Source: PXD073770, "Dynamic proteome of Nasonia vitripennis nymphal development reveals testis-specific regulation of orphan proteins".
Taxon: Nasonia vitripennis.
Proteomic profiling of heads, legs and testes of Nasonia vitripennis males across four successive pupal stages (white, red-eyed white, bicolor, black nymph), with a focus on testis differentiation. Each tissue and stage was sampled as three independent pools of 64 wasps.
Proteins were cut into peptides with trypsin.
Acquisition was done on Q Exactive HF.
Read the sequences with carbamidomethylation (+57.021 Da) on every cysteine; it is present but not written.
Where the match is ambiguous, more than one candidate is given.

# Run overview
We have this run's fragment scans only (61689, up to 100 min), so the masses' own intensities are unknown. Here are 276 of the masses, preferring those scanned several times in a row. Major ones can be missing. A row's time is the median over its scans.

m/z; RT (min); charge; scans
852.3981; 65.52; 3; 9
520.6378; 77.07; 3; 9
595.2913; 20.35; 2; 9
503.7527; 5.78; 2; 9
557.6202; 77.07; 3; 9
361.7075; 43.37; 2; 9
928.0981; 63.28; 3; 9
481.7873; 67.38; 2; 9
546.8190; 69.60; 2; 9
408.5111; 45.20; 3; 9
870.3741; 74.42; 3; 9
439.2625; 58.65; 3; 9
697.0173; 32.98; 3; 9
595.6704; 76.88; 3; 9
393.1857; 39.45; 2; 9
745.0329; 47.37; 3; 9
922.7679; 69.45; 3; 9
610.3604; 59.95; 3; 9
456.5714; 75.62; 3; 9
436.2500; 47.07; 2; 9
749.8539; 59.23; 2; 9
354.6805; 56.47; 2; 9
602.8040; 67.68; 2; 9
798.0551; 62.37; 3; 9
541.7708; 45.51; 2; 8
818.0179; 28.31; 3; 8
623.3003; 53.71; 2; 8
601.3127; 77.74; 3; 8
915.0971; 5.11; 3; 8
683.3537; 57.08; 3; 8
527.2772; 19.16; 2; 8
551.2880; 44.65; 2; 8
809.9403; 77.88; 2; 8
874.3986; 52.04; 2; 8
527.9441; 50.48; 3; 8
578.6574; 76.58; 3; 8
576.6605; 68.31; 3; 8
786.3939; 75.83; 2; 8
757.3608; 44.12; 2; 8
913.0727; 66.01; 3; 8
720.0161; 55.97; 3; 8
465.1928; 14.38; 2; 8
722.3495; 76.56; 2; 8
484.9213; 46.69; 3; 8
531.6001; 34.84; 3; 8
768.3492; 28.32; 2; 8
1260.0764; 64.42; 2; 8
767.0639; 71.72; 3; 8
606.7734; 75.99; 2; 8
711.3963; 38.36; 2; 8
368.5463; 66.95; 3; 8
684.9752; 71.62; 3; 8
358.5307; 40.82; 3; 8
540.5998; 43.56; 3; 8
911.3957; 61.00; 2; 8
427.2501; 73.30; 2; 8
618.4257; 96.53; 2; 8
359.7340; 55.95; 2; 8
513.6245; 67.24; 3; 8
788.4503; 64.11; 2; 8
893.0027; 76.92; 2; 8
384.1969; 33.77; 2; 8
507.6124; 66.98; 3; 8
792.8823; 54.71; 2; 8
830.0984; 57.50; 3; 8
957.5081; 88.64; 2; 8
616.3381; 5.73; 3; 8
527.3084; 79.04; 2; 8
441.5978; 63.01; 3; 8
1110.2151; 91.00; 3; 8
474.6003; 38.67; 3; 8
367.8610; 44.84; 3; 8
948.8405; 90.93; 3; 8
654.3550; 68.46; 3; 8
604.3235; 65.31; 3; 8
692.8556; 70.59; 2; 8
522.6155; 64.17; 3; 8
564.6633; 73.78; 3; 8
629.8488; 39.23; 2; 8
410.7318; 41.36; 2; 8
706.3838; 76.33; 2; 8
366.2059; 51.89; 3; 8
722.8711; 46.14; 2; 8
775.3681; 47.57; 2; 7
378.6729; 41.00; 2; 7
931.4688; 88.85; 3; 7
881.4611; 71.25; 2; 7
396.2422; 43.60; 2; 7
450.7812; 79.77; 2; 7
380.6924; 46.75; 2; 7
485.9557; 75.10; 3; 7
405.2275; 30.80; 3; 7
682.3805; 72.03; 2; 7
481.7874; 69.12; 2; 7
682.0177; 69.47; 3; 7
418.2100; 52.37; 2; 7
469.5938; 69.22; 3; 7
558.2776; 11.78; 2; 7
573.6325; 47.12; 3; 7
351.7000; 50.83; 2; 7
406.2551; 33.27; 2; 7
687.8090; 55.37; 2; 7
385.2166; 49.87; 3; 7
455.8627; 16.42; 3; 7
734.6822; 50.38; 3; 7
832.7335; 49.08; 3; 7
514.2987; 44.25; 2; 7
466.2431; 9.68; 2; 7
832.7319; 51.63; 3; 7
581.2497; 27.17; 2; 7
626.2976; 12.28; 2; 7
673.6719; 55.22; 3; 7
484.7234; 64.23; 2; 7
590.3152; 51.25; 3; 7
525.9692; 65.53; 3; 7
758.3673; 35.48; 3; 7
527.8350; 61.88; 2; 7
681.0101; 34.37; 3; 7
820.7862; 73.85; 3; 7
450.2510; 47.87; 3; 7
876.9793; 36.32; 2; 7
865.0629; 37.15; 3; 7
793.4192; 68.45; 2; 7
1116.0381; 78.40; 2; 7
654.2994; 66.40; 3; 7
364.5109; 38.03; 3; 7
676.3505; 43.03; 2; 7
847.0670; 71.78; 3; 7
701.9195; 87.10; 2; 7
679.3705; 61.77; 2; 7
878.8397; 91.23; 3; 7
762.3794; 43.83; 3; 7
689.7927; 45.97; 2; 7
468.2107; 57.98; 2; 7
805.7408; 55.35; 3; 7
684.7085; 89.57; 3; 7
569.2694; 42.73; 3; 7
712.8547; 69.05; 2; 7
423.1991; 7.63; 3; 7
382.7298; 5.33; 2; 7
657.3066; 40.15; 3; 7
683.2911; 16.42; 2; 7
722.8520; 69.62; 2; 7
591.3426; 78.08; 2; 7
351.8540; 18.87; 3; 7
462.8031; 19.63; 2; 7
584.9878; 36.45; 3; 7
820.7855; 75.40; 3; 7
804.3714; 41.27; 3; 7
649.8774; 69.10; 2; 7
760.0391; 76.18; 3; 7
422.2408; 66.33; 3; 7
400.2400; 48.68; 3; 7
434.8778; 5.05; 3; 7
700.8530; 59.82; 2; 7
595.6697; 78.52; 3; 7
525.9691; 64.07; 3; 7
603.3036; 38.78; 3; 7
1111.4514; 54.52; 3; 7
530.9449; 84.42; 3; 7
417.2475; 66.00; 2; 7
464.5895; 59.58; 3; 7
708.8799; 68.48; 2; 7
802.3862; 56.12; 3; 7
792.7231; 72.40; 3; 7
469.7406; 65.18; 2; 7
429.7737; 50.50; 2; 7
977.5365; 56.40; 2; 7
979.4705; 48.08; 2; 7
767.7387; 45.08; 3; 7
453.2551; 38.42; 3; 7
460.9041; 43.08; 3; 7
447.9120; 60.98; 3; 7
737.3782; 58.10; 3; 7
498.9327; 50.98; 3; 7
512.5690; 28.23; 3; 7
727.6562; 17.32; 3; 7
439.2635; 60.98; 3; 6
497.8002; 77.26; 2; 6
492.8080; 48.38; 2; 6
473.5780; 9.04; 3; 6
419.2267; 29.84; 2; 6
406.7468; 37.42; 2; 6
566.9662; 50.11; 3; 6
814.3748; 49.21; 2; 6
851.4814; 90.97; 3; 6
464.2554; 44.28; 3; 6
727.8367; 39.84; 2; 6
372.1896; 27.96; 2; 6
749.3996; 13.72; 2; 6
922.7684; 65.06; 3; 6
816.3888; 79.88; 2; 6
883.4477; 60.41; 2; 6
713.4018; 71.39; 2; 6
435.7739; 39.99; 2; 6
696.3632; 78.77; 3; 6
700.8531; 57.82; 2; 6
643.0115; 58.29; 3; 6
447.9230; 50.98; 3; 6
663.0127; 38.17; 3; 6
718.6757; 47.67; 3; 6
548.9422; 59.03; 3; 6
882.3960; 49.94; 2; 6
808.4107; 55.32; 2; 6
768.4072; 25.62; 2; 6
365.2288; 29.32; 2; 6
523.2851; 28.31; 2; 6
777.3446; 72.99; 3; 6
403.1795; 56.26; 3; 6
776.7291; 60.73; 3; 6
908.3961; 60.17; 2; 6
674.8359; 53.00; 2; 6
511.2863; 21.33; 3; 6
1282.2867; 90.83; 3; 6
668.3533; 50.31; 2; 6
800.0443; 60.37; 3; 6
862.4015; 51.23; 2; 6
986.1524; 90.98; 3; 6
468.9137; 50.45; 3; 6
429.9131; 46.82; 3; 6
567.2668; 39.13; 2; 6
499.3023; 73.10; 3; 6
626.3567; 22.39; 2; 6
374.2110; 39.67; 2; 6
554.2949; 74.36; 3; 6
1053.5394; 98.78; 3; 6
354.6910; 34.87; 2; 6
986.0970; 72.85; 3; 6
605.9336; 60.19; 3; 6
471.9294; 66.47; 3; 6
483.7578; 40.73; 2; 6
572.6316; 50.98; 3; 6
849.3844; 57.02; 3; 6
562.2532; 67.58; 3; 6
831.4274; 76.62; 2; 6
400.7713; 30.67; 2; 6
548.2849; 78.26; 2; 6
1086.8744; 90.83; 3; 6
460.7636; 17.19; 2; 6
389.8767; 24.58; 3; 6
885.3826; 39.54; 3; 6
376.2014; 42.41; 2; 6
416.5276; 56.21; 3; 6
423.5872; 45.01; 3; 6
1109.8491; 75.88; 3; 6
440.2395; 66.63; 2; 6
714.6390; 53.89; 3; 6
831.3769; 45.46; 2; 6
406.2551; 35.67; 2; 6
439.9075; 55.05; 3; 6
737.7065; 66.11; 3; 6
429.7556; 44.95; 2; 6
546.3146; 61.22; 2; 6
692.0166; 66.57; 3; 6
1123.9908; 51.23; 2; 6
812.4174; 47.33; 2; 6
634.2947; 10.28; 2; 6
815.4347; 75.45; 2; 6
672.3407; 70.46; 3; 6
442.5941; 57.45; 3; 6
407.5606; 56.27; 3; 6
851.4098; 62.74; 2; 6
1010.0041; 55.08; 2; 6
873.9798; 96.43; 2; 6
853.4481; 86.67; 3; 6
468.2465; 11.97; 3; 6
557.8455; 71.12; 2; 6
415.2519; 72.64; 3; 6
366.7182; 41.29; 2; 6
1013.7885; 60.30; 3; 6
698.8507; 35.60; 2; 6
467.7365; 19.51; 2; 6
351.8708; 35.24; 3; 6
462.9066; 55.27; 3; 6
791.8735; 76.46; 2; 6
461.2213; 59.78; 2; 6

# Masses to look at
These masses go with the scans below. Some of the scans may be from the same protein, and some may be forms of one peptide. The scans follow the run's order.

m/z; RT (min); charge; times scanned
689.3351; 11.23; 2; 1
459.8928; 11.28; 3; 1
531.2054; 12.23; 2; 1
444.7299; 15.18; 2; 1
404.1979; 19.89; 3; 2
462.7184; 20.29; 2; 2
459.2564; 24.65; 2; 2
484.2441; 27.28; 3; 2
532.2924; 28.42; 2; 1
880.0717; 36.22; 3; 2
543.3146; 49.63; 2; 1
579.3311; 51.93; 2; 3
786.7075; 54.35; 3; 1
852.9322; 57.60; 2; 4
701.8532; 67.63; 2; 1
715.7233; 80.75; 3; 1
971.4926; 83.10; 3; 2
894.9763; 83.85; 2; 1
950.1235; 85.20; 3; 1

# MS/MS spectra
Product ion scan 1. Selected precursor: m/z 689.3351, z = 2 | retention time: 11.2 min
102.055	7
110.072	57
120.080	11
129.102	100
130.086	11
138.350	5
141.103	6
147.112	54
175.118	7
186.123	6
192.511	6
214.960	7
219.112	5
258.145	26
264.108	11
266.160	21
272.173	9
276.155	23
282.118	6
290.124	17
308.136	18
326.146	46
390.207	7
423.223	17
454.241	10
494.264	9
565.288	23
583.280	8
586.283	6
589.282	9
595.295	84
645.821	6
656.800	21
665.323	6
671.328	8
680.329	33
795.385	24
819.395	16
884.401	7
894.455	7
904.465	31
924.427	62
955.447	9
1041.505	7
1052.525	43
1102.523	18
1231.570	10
Matched peaks:
102.055	imm(E)
110.072	imm(H)
120.080	imm(F)
129.102	y1-H2O
130.086	y1-NH3
147.112	y1
219.112	internal AF
258.145	y2-H2O
266.160	internal HK
276.155	y2
308.136	b3-H2O
326.146	b3
423.223	y3
454.241	b4
494.264	y4
565.288	y5
583.280	b5
586.283	y10-H2O++
595.295	y10++
645.821	y11++
680.329	precursor-H2O++
795.385	y7
884.401	b8
924.427	y8
955.447	b9
1052.525	y9
1102.523	b10
1231.570	b11
Proposed peptide: STHKETEAAFEK (confident)

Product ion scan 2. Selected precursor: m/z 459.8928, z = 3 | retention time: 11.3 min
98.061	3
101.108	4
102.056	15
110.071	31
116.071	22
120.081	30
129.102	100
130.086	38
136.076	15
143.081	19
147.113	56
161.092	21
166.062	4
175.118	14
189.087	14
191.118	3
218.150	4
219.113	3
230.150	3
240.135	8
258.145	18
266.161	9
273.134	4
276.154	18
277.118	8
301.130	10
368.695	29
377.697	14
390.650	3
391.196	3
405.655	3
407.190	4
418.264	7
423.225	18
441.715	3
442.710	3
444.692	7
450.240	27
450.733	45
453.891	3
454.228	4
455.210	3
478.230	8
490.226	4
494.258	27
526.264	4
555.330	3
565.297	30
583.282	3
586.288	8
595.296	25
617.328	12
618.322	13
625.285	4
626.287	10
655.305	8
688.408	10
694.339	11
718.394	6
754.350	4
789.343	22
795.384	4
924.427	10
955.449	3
The same neutral mass as scan 1, at another charge and at about the same time. Shared peaks include scan 1's y1, y2, y3, y4, y5, y7, y8 and y10++.
Matched peaks:
101.108	imm(K)
102.056	imm(E)
110.071	imm(H)
120.081	imm(F)
129.102	y1-H2O
130.086	y1-NH3
143.081	internal AA
147.113	y1
161.092	a2
189.087	b2
219.113	b4-NH3++
258.145	y2-H2O
266.161	internal HK
276.154	y2
277.118	internal FE
407.190	b7++
423.225	y3
442.710	b8++
453.891	precursor-H2O+++
454.228	precursor-H2O+++ iso1
478.230	b9++
494.258	y4
565.297	y5
583.282	b5
586.288	y10-H2O++
595.296	y10++
694.339	y6
795.384	y7
924.427	y8
955.449	b9
Proposed peptide: STHKETEAAFEK (confident)

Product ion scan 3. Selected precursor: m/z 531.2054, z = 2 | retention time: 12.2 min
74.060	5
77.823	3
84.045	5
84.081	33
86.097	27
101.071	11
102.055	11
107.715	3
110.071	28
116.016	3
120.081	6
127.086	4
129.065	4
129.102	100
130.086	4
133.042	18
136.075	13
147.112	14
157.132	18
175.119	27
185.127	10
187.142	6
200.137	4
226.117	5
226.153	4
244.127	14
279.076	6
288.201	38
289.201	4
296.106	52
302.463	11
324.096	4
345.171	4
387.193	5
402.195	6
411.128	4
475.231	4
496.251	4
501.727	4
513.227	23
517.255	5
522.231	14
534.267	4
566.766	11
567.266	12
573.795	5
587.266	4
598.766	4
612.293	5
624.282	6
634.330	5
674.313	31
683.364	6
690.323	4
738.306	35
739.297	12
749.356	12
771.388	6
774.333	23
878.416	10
Matched peaks:
84.045	imm(E-H2O)
102.055	imm(E)
133.042	a1
136.075	imm(Y)
175.119	y1
296.106	a2
324.096	b2
387.193	y3-CH4SO
411.128	b3
522.231	y4
738.306	y6
Proposed peptide: CYSEAM(ox)ER (probable)

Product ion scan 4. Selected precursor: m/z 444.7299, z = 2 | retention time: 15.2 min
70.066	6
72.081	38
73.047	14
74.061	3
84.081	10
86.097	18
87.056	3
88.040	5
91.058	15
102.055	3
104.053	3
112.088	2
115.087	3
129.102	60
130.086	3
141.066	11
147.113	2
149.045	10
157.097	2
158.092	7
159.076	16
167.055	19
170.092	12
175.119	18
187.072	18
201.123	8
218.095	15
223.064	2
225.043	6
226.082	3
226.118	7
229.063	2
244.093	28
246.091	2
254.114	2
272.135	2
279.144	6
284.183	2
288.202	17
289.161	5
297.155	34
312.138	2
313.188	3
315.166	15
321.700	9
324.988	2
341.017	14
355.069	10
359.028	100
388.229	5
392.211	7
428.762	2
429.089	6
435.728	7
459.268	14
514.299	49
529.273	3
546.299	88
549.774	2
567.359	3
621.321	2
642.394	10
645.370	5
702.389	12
Matched peaks:
72.081	imm(V)
87.056	imm(N)
88.040	imm(D)
112.088	imm(R-NH3)
158.092	y1-NH3
159.076	a2
175.119	y1
187.072	b2
226.082	b3-H2O
244.093	b3
272.135	y2-NH3
289.161	y2
315.166	internal GVSA
388.229	y3
435.728	precursor-H2O++
459.268	y4
529.273	y5-NH3
546.299	y5
645.370	y6
702.389	y7
Proposed peptide: ADGVSAVNR (confident)

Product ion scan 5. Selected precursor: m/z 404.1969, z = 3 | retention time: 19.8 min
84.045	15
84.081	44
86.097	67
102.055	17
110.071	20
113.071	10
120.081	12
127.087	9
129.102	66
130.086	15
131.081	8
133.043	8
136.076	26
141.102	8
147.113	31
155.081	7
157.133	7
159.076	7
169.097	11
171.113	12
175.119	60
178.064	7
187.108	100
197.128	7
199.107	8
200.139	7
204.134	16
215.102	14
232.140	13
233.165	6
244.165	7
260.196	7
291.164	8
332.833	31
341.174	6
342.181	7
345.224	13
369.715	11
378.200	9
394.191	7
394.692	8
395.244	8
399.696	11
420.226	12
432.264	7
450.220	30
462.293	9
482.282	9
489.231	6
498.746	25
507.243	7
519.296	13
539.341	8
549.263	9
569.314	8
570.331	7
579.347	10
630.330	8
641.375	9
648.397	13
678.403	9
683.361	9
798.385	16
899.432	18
Matched peaks:
86.097	imm(L/I)
110.071	imm(H)
171.113	internal IG
175.119	y1
187.108	a2
197.128	internal VP
199.107	internal PT
215.102	b2
232.140	y2
332.833	y9+++
342.181	y6++
345.224	y3
399.696	y7++
450.220	y8++
482.282	y4
498.746	y9++
569.314	y5
683.361	y6
798.385	y7
899.432	y8
Proposed peptide: DVPTDNSHIGR (confident)

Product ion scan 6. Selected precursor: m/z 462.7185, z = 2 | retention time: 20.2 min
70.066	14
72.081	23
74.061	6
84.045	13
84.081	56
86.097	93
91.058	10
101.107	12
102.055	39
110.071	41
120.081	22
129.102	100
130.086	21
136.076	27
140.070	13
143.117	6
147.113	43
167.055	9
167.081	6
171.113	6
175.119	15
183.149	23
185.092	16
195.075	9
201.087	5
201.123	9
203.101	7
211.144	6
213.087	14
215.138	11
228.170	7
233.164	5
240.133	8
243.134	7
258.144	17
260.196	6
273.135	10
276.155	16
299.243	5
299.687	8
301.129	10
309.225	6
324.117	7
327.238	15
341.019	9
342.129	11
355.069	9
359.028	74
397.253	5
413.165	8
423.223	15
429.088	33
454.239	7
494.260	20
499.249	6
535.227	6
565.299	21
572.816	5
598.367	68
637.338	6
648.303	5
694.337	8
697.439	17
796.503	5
Against scan 1, the neutral mass is about 453.23 Da lighter. Recurring here: scan 1's y1, y2, y3, y4 and y5.
Matched peaks:
74.061	imm(T)
84.045	imm(E-H2O)
84.081	imm(K-NH3)
101.107	imm(K)
102.055	a1
120.081	imm(F)
129.102	y1-H2O
130.086	y1-NH3
147.113	y1
203.101	a2
213.087	b2-H2O
258.144	y2-H2O
276.155	y2
342.129	b3-H2O
413.165	b4-H2O
423.223	y3
494.260	y4
565.299	y5
694.337	y6
Proposed peptide: ETEAAFEK (confident)
Looks chimeric with: KVVPGAVVR, charge 2, m/z 462.80; its peaks: y1 175.119, b2 228.170, b3 327.238, y6 598.367, y7 697.439, y8 796.503

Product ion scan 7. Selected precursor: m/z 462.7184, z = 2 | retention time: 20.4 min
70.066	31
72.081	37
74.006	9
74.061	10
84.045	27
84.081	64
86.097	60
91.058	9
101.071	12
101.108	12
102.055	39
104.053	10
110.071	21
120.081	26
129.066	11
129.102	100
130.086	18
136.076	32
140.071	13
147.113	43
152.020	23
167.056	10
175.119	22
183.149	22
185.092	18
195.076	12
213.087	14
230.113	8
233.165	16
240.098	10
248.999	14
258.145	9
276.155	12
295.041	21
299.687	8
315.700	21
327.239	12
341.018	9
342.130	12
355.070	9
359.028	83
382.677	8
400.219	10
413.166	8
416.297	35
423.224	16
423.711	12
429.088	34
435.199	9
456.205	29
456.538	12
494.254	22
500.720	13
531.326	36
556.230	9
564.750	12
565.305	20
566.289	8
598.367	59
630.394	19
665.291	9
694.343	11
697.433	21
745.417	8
The same precursor as scan 6 and at about the same time. The peaks in common include that scan's y1, y2, y3, y4, y5 and y6.
Matched peaks:
74.061	imm(T)
84.045	imm(E-H2O)
84.081	imm(K-NH3)
101.108	imm(K)
102.055	a1
120.081	imm(F)
129.102	y1-H2O
130.086	y1-NH3
147.113	y1
213.087	b2-H2O
258.145	y2-H2O
276.155	y2
342.130	b3-H2O
413.166	b4-H2O
423.224	y3
494.254	y4
565.305	y5
694.343	y6
Proposed peptide: ETEAAFEK (confident)

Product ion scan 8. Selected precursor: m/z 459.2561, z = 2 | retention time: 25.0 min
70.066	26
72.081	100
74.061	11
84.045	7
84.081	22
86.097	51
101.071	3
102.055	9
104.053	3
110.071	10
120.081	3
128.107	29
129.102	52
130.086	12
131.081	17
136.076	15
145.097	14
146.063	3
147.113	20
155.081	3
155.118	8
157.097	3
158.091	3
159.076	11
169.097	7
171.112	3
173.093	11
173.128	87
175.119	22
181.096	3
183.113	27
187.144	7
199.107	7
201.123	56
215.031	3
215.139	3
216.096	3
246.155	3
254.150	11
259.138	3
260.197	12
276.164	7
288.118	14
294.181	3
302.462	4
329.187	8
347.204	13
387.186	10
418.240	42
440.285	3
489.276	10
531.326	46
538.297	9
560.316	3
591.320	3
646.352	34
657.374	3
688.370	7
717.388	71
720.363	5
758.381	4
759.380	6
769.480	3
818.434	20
Matched peaks:
72.081	imm(V)
74.061	imm(T)
86.097	imm(L/I)
145.097	internal TA-CO
155.081	internal TA-H2O
158.091	y1-NH3
173.093	internal TA
173.128	a2
175.119	y1
183.113	b2-H2O
201.123	b2
254.150	b3-H2O
259.138	y2-NH3
276.164	y2
288.118	internal TAD
347.204	y3
387.186	b4
418.240	y4
531.326	y5
646.352	y6
717.388	y7
818.434	y8
Proposed peptide: VTADIAATR (confident)

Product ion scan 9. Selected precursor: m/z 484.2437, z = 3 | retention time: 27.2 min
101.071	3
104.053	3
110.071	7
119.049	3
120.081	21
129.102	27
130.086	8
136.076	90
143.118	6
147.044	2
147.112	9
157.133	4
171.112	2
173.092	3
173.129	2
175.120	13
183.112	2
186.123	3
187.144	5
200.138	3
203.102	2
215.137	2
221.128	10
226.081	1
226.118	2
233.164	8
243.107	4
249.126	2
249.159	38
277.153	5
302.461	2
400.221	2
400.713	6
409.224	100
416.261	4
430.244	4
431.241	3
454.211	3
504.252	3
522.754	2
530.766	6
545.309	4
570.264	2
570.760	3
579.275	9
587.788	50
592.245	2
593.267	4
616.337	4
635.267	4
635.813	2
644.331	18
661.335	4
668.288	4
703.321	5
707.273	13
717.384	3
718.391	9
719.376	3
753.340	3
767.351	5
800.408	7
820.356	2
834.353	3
Matched peaks:
101.071	imm(Q)
120.081	imm(F)
136.076	imm(Y)
175.120	y1
226.118	internal PQ
243.107	internal NQ
249.159	a2
277.153	b2
400.713	y6-NH3++
409.224	y6++
530.766	y8++
579.275	y9-NH3++
587.788	y9++
635.813	y10-NH3++
644.331	y10++
800.408	y6-NH3
Proposed peptide: YLNQDPQFNRR (confident)

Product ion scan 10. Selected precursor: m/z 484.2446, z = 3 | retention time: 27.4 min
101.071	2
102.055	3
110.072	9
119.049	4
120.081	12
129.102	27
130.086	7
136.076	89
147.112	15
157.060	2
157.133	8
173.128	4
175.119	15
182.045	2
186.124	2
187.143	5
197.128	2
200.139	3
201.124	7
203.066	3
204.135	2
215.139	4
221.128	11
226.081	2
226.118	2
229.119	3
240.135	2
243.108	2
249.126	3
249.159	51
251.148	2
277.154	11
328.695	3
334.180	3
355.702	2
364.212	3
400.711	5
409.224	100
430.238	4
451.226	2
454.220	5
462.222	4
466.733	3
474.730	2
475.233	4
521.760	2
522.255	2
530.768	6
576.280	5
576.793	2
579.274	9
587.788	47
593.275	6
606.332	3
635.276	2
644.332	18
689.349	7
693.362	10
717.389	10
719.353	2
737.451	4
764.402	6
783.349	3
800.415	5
Same precursor as scan 9 and at about the same time. Shared peaks include that scan's b2, y1, y6++, y8++, y9++ and y10++.
Matched peaks:
101.071	imm(Q)
120.081	imm(F)
136.076	imm(Y)
175.119	y1
226.118	internal PQ
243.108	internal NQ
249.159	a2
277.154	b2
400.711	y6-NH3++
409.224	y6++
466.733	y7++
521.760	y8-H2O++
522.255	y8-NH3++
530.768	y8++
579.274	y9-NH3++
587.788	y9++
644.332	y10++
800.415	y6-NH3
Proposed peptide: YLNQDPQFNRR (confident)

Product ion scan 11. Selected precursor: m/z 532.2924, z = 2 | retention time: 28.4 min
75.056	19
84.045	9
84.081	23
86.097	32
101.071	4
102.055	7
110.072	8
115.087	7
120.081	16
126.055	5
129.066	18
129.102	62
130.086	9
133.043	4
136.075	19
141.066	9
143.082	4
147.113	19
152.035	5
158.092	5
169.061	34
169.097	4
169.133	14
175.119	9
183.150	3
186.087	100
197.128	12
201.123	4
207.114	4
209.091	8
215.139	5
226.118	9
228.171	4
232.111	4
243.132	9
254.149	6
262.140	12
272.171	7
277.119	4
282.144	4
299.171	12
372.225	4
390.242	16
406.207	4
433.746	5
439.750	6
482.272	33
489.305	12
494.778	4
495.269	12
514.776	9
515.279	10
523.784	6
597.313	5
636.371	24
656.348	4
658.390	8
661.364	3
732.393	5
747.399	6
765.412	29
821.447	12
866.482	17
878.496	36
Matched peaks:
84.045	imm(E-H2O)
84.081	imm(K-NH3)
86.097	imm(L/I)
101.071	imm(Q)
102.055	imm(E)
120.081	imm(F)
129.102	y1-H2O
130.086	y1-NH3
147.113	y1
158.092	a2
169.061	b2-NH3
186.087	b2
215.139	internal LE-CO
228.171	internal VK
243.132	internal LE
262.140	y2
277.119	internal EF
282.144	b3-NH3
299.171	b3
372.225	y3-H2O
439.750	y7++
489.305	y4
494.778	y8-H2O++
495.269	y8-NH3++
523.784	precursor-NH3++
636.371	y5
747.399	y6-H2O
765.412	y6
878.496	y7
Proposed peptide: GQLEFVKDK (confident)

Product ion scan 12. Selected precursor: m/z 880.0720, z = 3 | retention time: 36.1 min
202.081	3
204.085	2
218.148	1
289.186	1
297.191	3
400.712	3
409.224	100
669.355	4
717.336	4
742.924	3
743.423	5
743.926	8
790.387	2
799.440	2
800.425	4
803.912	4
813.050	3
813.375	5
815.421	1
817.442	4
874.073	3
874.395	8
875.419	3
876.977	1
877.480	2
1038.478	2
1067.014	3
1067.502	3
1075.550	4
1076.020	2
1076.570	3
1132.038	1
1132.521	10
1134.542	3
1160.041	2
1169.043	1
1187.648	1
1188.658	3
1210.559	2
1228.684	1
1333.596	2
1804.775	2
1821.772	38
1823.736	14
Matched peaks:
202.081	b2
400.712	y6-NH3++
409.224	y6++
803.912	y12++
813.050	y21+++
817.442	y6
874.073	precursor-H2O+++
874.395	precursor-NH3+++
1038.478	y17-NH3++
1210.559	y21-NH3++
1821.772	b17
Proposed peptide: SNTGEGGENADRYLNQDPQFNRR (possible)

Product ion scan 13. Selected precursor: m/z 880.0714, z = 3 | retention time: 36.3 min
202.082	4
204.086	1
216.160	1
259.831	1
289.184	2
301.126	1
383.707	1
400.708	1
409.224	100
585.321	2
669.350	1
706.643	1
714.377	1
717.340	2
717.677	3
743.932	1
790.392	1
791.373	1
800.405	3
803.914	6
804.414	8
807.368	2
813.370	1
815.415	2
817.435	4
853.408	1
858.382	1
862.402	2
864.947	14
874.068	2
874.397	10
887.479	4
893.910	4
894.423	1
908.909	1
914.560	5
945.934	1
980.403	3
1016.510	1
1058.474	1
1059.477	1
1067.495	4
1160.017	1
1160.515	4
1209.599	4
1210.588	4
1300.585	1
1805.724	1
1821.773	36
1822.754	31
Matched peaks:
202.082	b2
400.708	y6-NH3++
409.224	y6++
717.340	y11-NH3++
800.405	y6-NH3
803.914	y12++
804.414	y12++ iso1
817.435	y6
874.068	precursor-H2O+++
874.397	precursor-NH3+++
1160.017	y20-NH3++
1160.515	y20-NH3++ iso1
1821.773	b17
Proposed peptide: SNTGEGGENADRYLNQDPQFNRR (possible)

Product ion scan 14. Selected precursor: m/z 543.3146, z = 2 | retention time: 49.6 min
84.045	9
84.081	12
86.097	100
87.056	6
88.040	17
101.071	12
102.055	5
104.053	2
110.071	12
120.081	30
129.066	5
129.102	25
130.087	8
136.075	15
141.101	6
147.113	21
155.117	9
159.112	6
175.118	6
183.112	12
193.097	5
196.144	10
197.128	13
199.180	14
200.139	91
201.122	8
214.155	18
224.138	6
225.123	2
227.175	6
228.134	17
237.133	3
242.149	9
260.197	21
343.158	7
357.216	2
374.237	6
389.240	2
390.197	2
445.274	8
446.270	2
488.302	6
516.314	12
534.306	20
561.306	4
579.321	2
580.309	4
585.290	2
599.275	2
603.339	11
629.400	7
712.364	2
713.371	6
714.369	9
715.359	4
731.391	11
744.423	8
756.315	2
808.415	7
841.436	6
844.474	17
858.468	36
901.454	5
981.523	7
Matched peaks:
84.045	imm(E-H2O)
84.081	imm(K-NH3)
86.097	imm(L/I)
88.040	imm(D)
101.071	a1
102.055	imm(E)
129.102	y1-H2O
130.087	y1-NH3
147.113	y1
214.155	a2
224.138	b2-H2O
225.123	b2-NH3
242.149	b2
260.197	y2
343.158	internal QDV
389.240	y3
488.302	y4
534.306	precursor-H2O++
580.309	b5-H2O
603.339	y5
713.371	y6-H2O
714.369	y6-NH3
731.391	y6
808.415	b7-H2O
844.474	y7
Proposed peptide: QIIQDVELK (confident)
Looks chimeric with: NINDLAANIK, charge 2, m/z 543.30; its peaks: b2 228.134, y3 374.237, y4 445.274, y5 516.314, y6 629.400, b7 712.364, y7 744.423, y8 858.468

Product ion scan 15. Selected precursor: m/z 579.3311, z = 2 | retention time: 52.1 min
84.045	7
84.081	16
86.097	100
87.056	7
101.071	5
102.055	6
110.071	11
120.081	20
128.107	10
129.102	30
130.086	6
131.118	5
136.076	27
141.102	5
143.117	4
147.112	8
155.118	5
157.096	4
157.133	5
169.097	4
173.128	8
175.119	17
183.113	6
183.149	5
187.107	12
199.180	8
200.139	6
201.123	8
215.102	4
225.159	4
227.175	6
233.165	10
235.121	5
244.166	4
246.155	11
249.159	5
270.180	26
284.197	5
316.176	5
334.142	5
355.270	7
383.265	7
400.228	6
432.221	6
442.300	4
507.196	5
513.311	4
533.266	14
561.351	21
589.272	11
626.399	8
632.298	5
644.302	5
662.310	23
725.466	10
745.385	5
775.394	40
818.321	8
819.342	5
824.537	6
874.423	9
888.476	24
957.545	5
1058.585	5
Matched peaks:
84.045	imm(E-H2O)
86.097	imm(L/I)
102.055	imm(E)
129.102	a2
157.096	b2
175.119	y1
199.180	internal II-CO
227.175	internal II
246.155	y2
270.180	b3
284.197	internal GII
355.270	a4
383.265	b4
432.221	y4
533.266	y5
644.302	y6-H2O
662.310	y6
775.394	y7
888.476	y8
1058.585	y10
Proposed peptide: VGIILETGEAR (confident)

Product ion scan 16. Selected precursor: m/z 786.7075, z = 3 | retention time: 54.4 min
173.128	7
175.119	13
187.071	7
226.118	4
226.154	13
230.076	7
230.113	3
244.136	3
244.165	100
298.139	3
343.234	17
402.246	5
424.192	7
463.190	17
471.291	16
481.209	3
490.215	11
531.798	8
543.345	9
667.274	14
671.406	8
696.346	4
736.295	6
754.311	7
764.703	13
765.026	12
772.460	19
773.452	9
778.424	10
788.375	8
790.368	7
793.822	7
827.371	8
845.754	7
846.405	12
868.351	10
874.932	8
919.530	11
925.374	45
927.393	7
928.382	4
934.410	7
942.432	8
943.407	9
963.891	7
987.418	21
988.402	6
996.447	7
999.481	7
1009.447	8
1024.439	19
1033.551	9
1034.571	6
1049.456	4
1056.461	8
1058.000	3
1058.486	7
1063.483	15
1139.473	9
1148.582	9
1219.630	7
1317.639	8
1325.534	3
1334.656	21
Matched peaks:
187.071	internal GE
226.154	y2-H2O
230.076	internal DN
230.113	internal TQ
244.165	y2
343.234	y3
424.192	b4
463.190	b10++
481.209	b5
543.345	y5
667.274	b7
671.406	y6
736.295	b8-H2O
754.311	b8
772.460	y7
793.822	b16++
846.405	y16++
868.351	b9
919.530	y8
925.374	b10
996.447	a11
1024.439	b11
1033.551	y9
1049.456	b21-NH3++
1139.473	b12
1148.582	y10
1219.630	y11
1317.639	y12-NH3
1325.534	b14
1334.656	y12
Proposed peptide: NAHTGGESNGVDADNFTQSLVPK (confident)

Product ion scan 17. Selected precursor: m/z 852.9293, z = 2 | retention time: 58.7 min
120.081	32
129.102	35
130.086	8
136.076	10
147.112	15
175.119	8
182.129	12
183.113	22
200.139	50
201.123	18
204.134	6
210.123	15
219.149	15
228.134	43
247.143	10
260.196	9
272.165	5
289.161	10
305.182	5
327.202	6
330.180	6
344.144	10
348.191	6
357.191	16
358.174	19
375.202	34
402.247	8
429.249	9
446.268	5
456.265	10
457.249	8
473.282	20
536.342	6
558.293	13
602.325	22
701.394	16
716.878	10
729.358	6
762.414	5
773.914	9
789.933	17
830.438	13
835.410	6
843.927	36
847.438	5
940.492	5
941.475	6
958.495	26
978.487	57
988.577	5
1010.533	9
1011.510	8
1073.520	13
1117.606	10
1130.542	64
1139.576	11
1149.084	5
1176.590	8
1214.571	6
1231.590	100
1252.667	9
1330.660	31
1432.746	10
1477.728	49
Matched peaks:
120.081	imm(F)
175.119	y1
183.113	internal VT-H2O
200.139	a2
201.123	internal VT
210.123	b2-H2O
219.149	internal VF-CO
228.134	b2
247.143	internal VF
289.161	y2
330.180	internal FVT-H2O
348.191	internal FVT
357.191	b3-H2O
358.174	b3-NH3
375.202	b3
402.247	y3
456.265	b4-H2O
457.249	b4-NH3
473.282	y4
558.293	b5-NH3
602.325	y5
701.394	y6
729.358	b7-H2O
830.438	y7
843.927	precursor-H2O++
940.492	y8-H2O
941.475	y8-NH3
958.495	y8
1073.520	y9
1130.542	y10
1214.571	b11-H2O
1231.590	y11
1330.660	y12
1477.728	y13
Proposed peptide: QVFVTGDQEVEALNR (confident)

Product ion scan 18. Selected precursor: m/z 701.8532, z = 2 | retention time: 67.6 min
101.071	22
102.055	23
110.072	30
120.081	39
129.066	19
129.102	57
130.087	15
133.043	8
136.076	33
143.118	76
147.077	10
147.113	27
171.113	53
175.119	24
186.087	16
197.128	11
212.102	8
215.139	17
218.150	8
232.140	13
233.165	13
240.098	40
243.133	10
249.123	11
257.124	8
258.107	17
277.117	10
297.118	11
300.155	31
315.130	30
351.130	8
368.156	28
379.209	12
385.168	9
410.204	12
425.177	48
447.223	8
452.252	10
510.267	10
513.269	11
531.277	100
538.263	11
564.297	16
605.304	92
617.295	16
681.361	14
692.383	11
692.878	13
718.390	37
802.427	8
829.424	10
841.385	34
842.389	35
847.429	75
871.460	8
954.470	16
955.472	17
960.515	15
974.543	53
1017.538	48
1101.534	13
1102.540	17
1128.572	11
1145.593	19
Matched peaks:
101.071	imm(Q)
102.055	a1
120.081	imm(F)
175.119	y1
232.140	y2
240.098	b2-H2O
258.107	b2
368.156	b3-H2O
379.209	y3
425.177	b4-H2O
538.263	b5-H2O
564.297	y10-H2O++
605.304	y5
718.390	y6
829.424	y7-H2O
847.429	y7
960.515	y8
1017.538	y9
1128.572	y10-NH3
1145.593	y10
Proposed peptide: EQQGIELPEFGR (confident)
Looks chimeric with: GIEFICTQSFAK, charge 2, m/z 700.85; its peaks: y1 147.113, b2 171.113, y2 218.150, b3 300.155, b4 447.223, y4 452.252, y6 681.361, y7 841.385, y8 954.470, y9 1101.534

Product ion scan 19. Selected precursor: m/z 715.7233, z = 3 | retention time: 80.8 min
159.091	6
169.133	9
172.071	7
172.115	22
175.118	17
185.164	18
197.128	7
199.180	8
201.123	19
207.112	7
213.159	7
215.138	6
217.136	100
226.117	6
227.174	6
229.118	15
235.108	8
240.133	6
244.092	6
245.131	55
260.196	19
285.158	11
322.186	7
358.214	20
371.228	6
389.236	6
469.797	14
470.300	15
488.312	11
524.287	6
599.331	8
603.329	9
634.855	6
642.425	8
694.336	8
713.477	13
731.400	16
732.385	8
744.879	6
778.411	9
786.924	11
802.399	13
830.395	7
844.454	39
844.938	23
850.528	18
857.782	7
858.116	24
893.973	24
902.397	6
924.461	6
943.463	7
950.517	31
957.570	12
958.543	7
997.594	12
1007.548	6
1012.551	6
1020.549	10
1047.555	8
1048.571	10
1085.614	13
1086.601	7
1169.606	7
Matched peaks:
185.164	internal LV-CO
199.180	internal LL-CO
201.123	internal VE-CO
213.159	internal LV
217.136	a2
227.174	internal LL
229.118	internal VE
244.092	internal QD
245.131	b2
260.196	y2
358.214	b3
371.228	y3-H2O
389.236	y3
470.300	y4-H2O
488.312	y4
603.329	y5
731.400	y6
778.411	y13-NH3++
786.924	y13++
802.399	b7
844.454	y14++
893.973	y15++
950.517	y16++
957.570	y8
1085.614	y9
Proposed peptide: MLLVDTEEKQIIQDVELK via the M+1 peak (confident)

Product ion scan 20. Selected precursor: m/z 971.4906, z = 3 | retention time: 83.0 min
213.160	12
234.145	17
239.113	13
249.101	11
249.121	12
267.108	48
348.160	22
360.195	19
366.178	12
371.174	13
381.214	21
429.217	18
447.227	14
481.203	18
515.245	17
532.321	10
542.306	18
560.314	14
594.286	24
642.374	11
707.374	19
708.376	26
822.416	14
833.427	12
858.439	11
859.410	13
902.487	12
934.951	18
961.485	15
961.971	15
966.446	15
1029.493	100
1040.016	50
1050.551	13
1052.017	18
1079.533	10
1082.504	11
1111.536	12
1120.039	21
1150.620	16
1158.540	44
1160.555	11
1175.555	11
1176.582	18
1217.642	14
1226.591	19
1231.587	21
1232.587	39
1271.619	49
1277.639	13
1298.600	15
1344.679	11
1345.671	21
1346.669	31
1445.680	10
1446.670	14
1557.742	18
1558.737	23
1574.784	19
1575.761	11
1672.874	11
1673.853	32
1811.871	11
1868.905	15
Matched peaks:
213.160	b2
348.160	internal M(ox)SL
360.195	b3
371.174	internal LCP
429.217	b4-H2O
447.227	b4
515.245	y8++
542.306	b5-H2O
560.314	b5
833.427	b7
934.951	y16++
1029.493	y8
1040.016	y18++
1111.536	y19-NH3++
1120.039	y19++
1158.540	y9
1176.582	y20++
1271.619	y10
1811.871	y15
1868.905	y16
Proposed peptide: IVM(ox)SLLCPIGPESNILEPNEMFVHR via the M+1 peak (probable)

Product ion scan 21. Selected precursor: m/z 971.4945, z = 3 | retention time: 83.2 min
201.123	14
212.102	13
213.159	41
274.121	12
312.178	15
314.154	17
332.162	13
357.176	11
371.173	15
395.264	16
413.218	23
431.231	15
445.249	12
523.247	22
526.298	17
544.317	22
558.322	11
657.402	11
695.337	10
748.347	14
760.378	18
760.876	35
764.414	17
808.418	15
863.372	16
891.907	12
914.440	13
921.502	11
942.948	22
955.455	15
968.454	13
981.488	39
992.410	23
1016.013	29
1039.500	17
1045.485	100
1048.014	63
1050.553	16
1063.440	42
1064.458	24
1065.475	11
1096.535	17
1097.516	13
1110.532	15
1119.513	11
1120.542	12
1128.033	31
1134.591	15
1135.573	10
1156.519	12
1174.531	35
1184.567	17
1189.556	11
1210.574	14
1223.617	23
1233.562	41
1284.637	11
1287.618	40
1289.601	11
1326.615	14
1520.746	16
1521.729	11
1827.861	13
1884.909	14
Matched peaks:
201.123	internal SL
212.102	internal PN
213.159	b2
274.121	internal LC
312.178	y2
314.154	internal MSL-H2O
332.162	internal MSL
371.173	internal LCP
413.218	b4-H2O
431.231	b4
445.249	internal MSLL
523.247	y8++
526.298	b5-H2O
544.317	b5
558.322	y4
657.402	b6
914.440	y15++
942.948	y16++
981.488	y8-CH4SO
1016.013	y18-CH4SO++
1039.500	y18-NH3++
1045.485	y8
1048.014	y18++
1110.532	y9-CH4SO
1119.513	y19-NH3++
1128.033	y19++
1156.519	y9-H2O
1174.531	y9
1184.567	y20++
1223.617	y10-CH4SO
1284.637	y22++
1287.618	y10
1827.861	y15
1884.909	y16
Proposed peptide: IVMSLLCPIGPESNILEPNEM(ox)FVHR via the M+1 peak (confident)

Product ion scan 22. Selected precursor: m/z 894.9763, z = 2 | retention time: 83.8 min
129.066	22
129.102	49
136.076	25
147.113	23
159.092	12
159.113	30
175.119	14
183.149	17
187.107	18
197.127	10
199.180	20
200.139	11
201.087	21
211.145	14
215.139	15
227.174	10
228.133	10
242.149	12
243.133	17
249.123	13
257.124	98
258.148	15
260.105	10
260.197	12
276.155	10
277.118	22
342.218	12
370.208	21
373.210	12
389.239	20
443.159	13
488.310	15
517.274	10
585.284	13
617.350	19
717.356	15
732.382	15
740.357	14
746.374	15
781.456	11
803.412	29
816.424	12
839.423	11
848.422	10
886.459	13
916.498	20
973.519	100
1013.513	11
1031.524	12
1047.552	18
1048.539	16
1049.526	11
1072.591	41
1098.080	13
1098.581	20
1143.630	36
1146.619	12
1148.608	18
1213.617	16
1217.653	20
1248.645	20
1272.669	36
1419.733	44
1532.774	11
Matched peaks:
129.066	b2
129.102	y1-H2O
147.113	y1
201.087	internal EA
215.139	internal IE-CO
228.133	internal AVG
242.149	internal QI
243.133	internal IE
249.123	internal FE-CO
257.124	b3
276.155	y2
277.118	internal FE
370.208	b4
389.239	y3
488.310	y4
517.274	b5
617.350	y5
717.356	b7
732.382	y6
803.412	y7
816.424	b8
886.459	precursor-NH3++
916.498	y8
973.519	y9
1072.591	y10
1143.630	y11
1272.669	y12
1419.733	y13
Proposed peptide: GAQIFEAVGLADEVIEK (confident)

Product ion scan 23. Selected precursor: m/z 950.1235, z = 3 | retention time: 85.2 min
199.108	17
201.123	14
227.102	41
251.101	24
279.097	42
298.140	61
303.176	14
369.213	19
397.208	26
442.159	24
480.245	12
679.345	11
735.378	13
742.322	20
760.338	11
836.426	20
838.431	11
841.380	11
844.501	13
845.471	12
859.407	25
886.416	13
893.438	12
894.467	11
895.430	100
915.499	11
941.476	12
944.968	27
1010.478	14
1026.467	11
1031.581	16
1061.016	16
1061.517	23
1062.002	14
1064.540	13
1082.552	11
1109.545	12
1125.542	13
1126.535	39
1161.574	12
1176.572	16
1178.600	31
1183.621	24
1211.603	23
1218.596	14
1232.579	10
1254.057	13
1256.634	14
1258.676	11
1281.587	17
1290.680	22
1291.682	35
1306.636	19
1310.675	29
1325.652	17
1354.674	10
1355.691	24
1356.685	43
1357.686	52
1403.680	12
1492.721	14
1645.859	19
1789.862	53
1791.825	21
Matched peaks:
201.123	b2
298.140	internal PEA
397.208	internal PEAV
480.245	b5-H2O
735.378	y6
836.426	y7
886.416	y15-H2O++
895.430	y15++
944.968	y16++
1010.478	y17++
1061.016	y18++
1061.517	y18++ iso1
1064.540	y9
1126.535	y19++
1161.574	y10-NH3
1178.600	y10
1211.603	y21++
1306.636	y11
1492.721	y12
1789.862	y15
Proposed peptide: SLPEAVMTMVPEAWQNDLTMATEKR (confident)

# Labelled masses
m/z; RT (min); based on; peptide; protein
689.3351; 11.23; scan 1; STHKETEAAFEK; glutamate synthase (NADH) (A0A7M7QRP9)
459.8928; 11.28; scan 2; STHKETEAAFEK; glutamate synthase (NADH) (A0A7M7QRP9)
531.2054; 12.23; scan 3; CYSEAM(ox)ER; glutamate synthase (NADH) (A0A7M7QRP9)
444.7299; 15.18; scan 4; ADGVSAVNR; glutamate synthase (NADH) (A0A7M7QRP9)
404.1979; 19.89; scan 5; DVPTDNSHIGR; glutamate synthase (NADH) (A0A7M7QRP9)
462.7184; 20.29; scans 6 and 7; ETEAAFEK; glutamate synthase (NADH) (A0A7M7QRP9)
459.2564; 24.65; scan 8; VTADIAATR; glutamate synthase (NADH) (A0A7M7QRP9)
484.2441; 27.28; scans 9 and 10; YLNQDPQFNRR; glutamate synthase (NADH) (A0A7M7QRP9)
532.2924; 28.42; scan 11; GQLEFVKDK; glutamate synthase (NADH) (A0A7M7QRP9)
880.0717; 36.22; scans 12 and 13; SNTGEGGENADRYLNQDPQFNRR (uncertain); glutamate synthase (NADH) (A0A7M7QRP9), if the peptide is right
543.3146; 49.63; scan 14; QIIQDVELK; glutamate synthase (NADH) (A0A7M7QRP9)
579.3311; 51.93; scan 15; VGIILETGEAR; glutamate synthase (NADH) (A0A7M7QRP9)
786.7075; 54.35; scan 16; NAHTGGESNGVDADNFTQSLVPK; glutamate synthase (NADH) (A0A7M7QRP9)
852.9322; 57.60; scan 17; QVFVTGDQEVEALNR; glutamate synthase (NADH) (A0A7M7QRP9)
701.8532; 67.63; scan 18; EQQGIELPEFGR; glutamate synthase (NADH) (A0A7M7QRP9)
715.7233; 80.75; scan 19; MLLVDTEEKQIIQDVELK via the M+1 peak; glutamate synthase (NADH) (A0A7M7QRP9)
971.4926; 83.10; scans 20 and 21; IVMSLLCPIGPESNILEPNEM(ox)FVHR via the M+1 peak; glutamate synthase (NADH) (A0A7M7QRP9)
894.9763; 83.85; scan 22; GAQIFEAVGLADEVIEK; glutamate synthase (NADH) (A0A7M7QRP9)
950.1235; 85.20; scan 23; SLPEAVMTMVPEAWQNDLTMATEKR; glutamate synthase (NADH) (A0A7M7QRP9)

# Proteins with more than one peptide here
- Scans 1, 2, 3, 4, 5, 6, 7, 8, 9, 10, 11, 14, 15, 16, 17, 18, 19, 20, 21, 22 and 23: 17 peptides of glutamate synthase (NADH) (A0A7M7QRP9). These scans cover residues 85-96, 107-118, 132-142, 153-167, 311-335, 411-428, 453-475, 481-489, 564-588, 688-698, 744-751, 770-786, 880-888, 947-957 and 1002-1010 of its 2075 residues. Scans 12 and 13 may belong here too.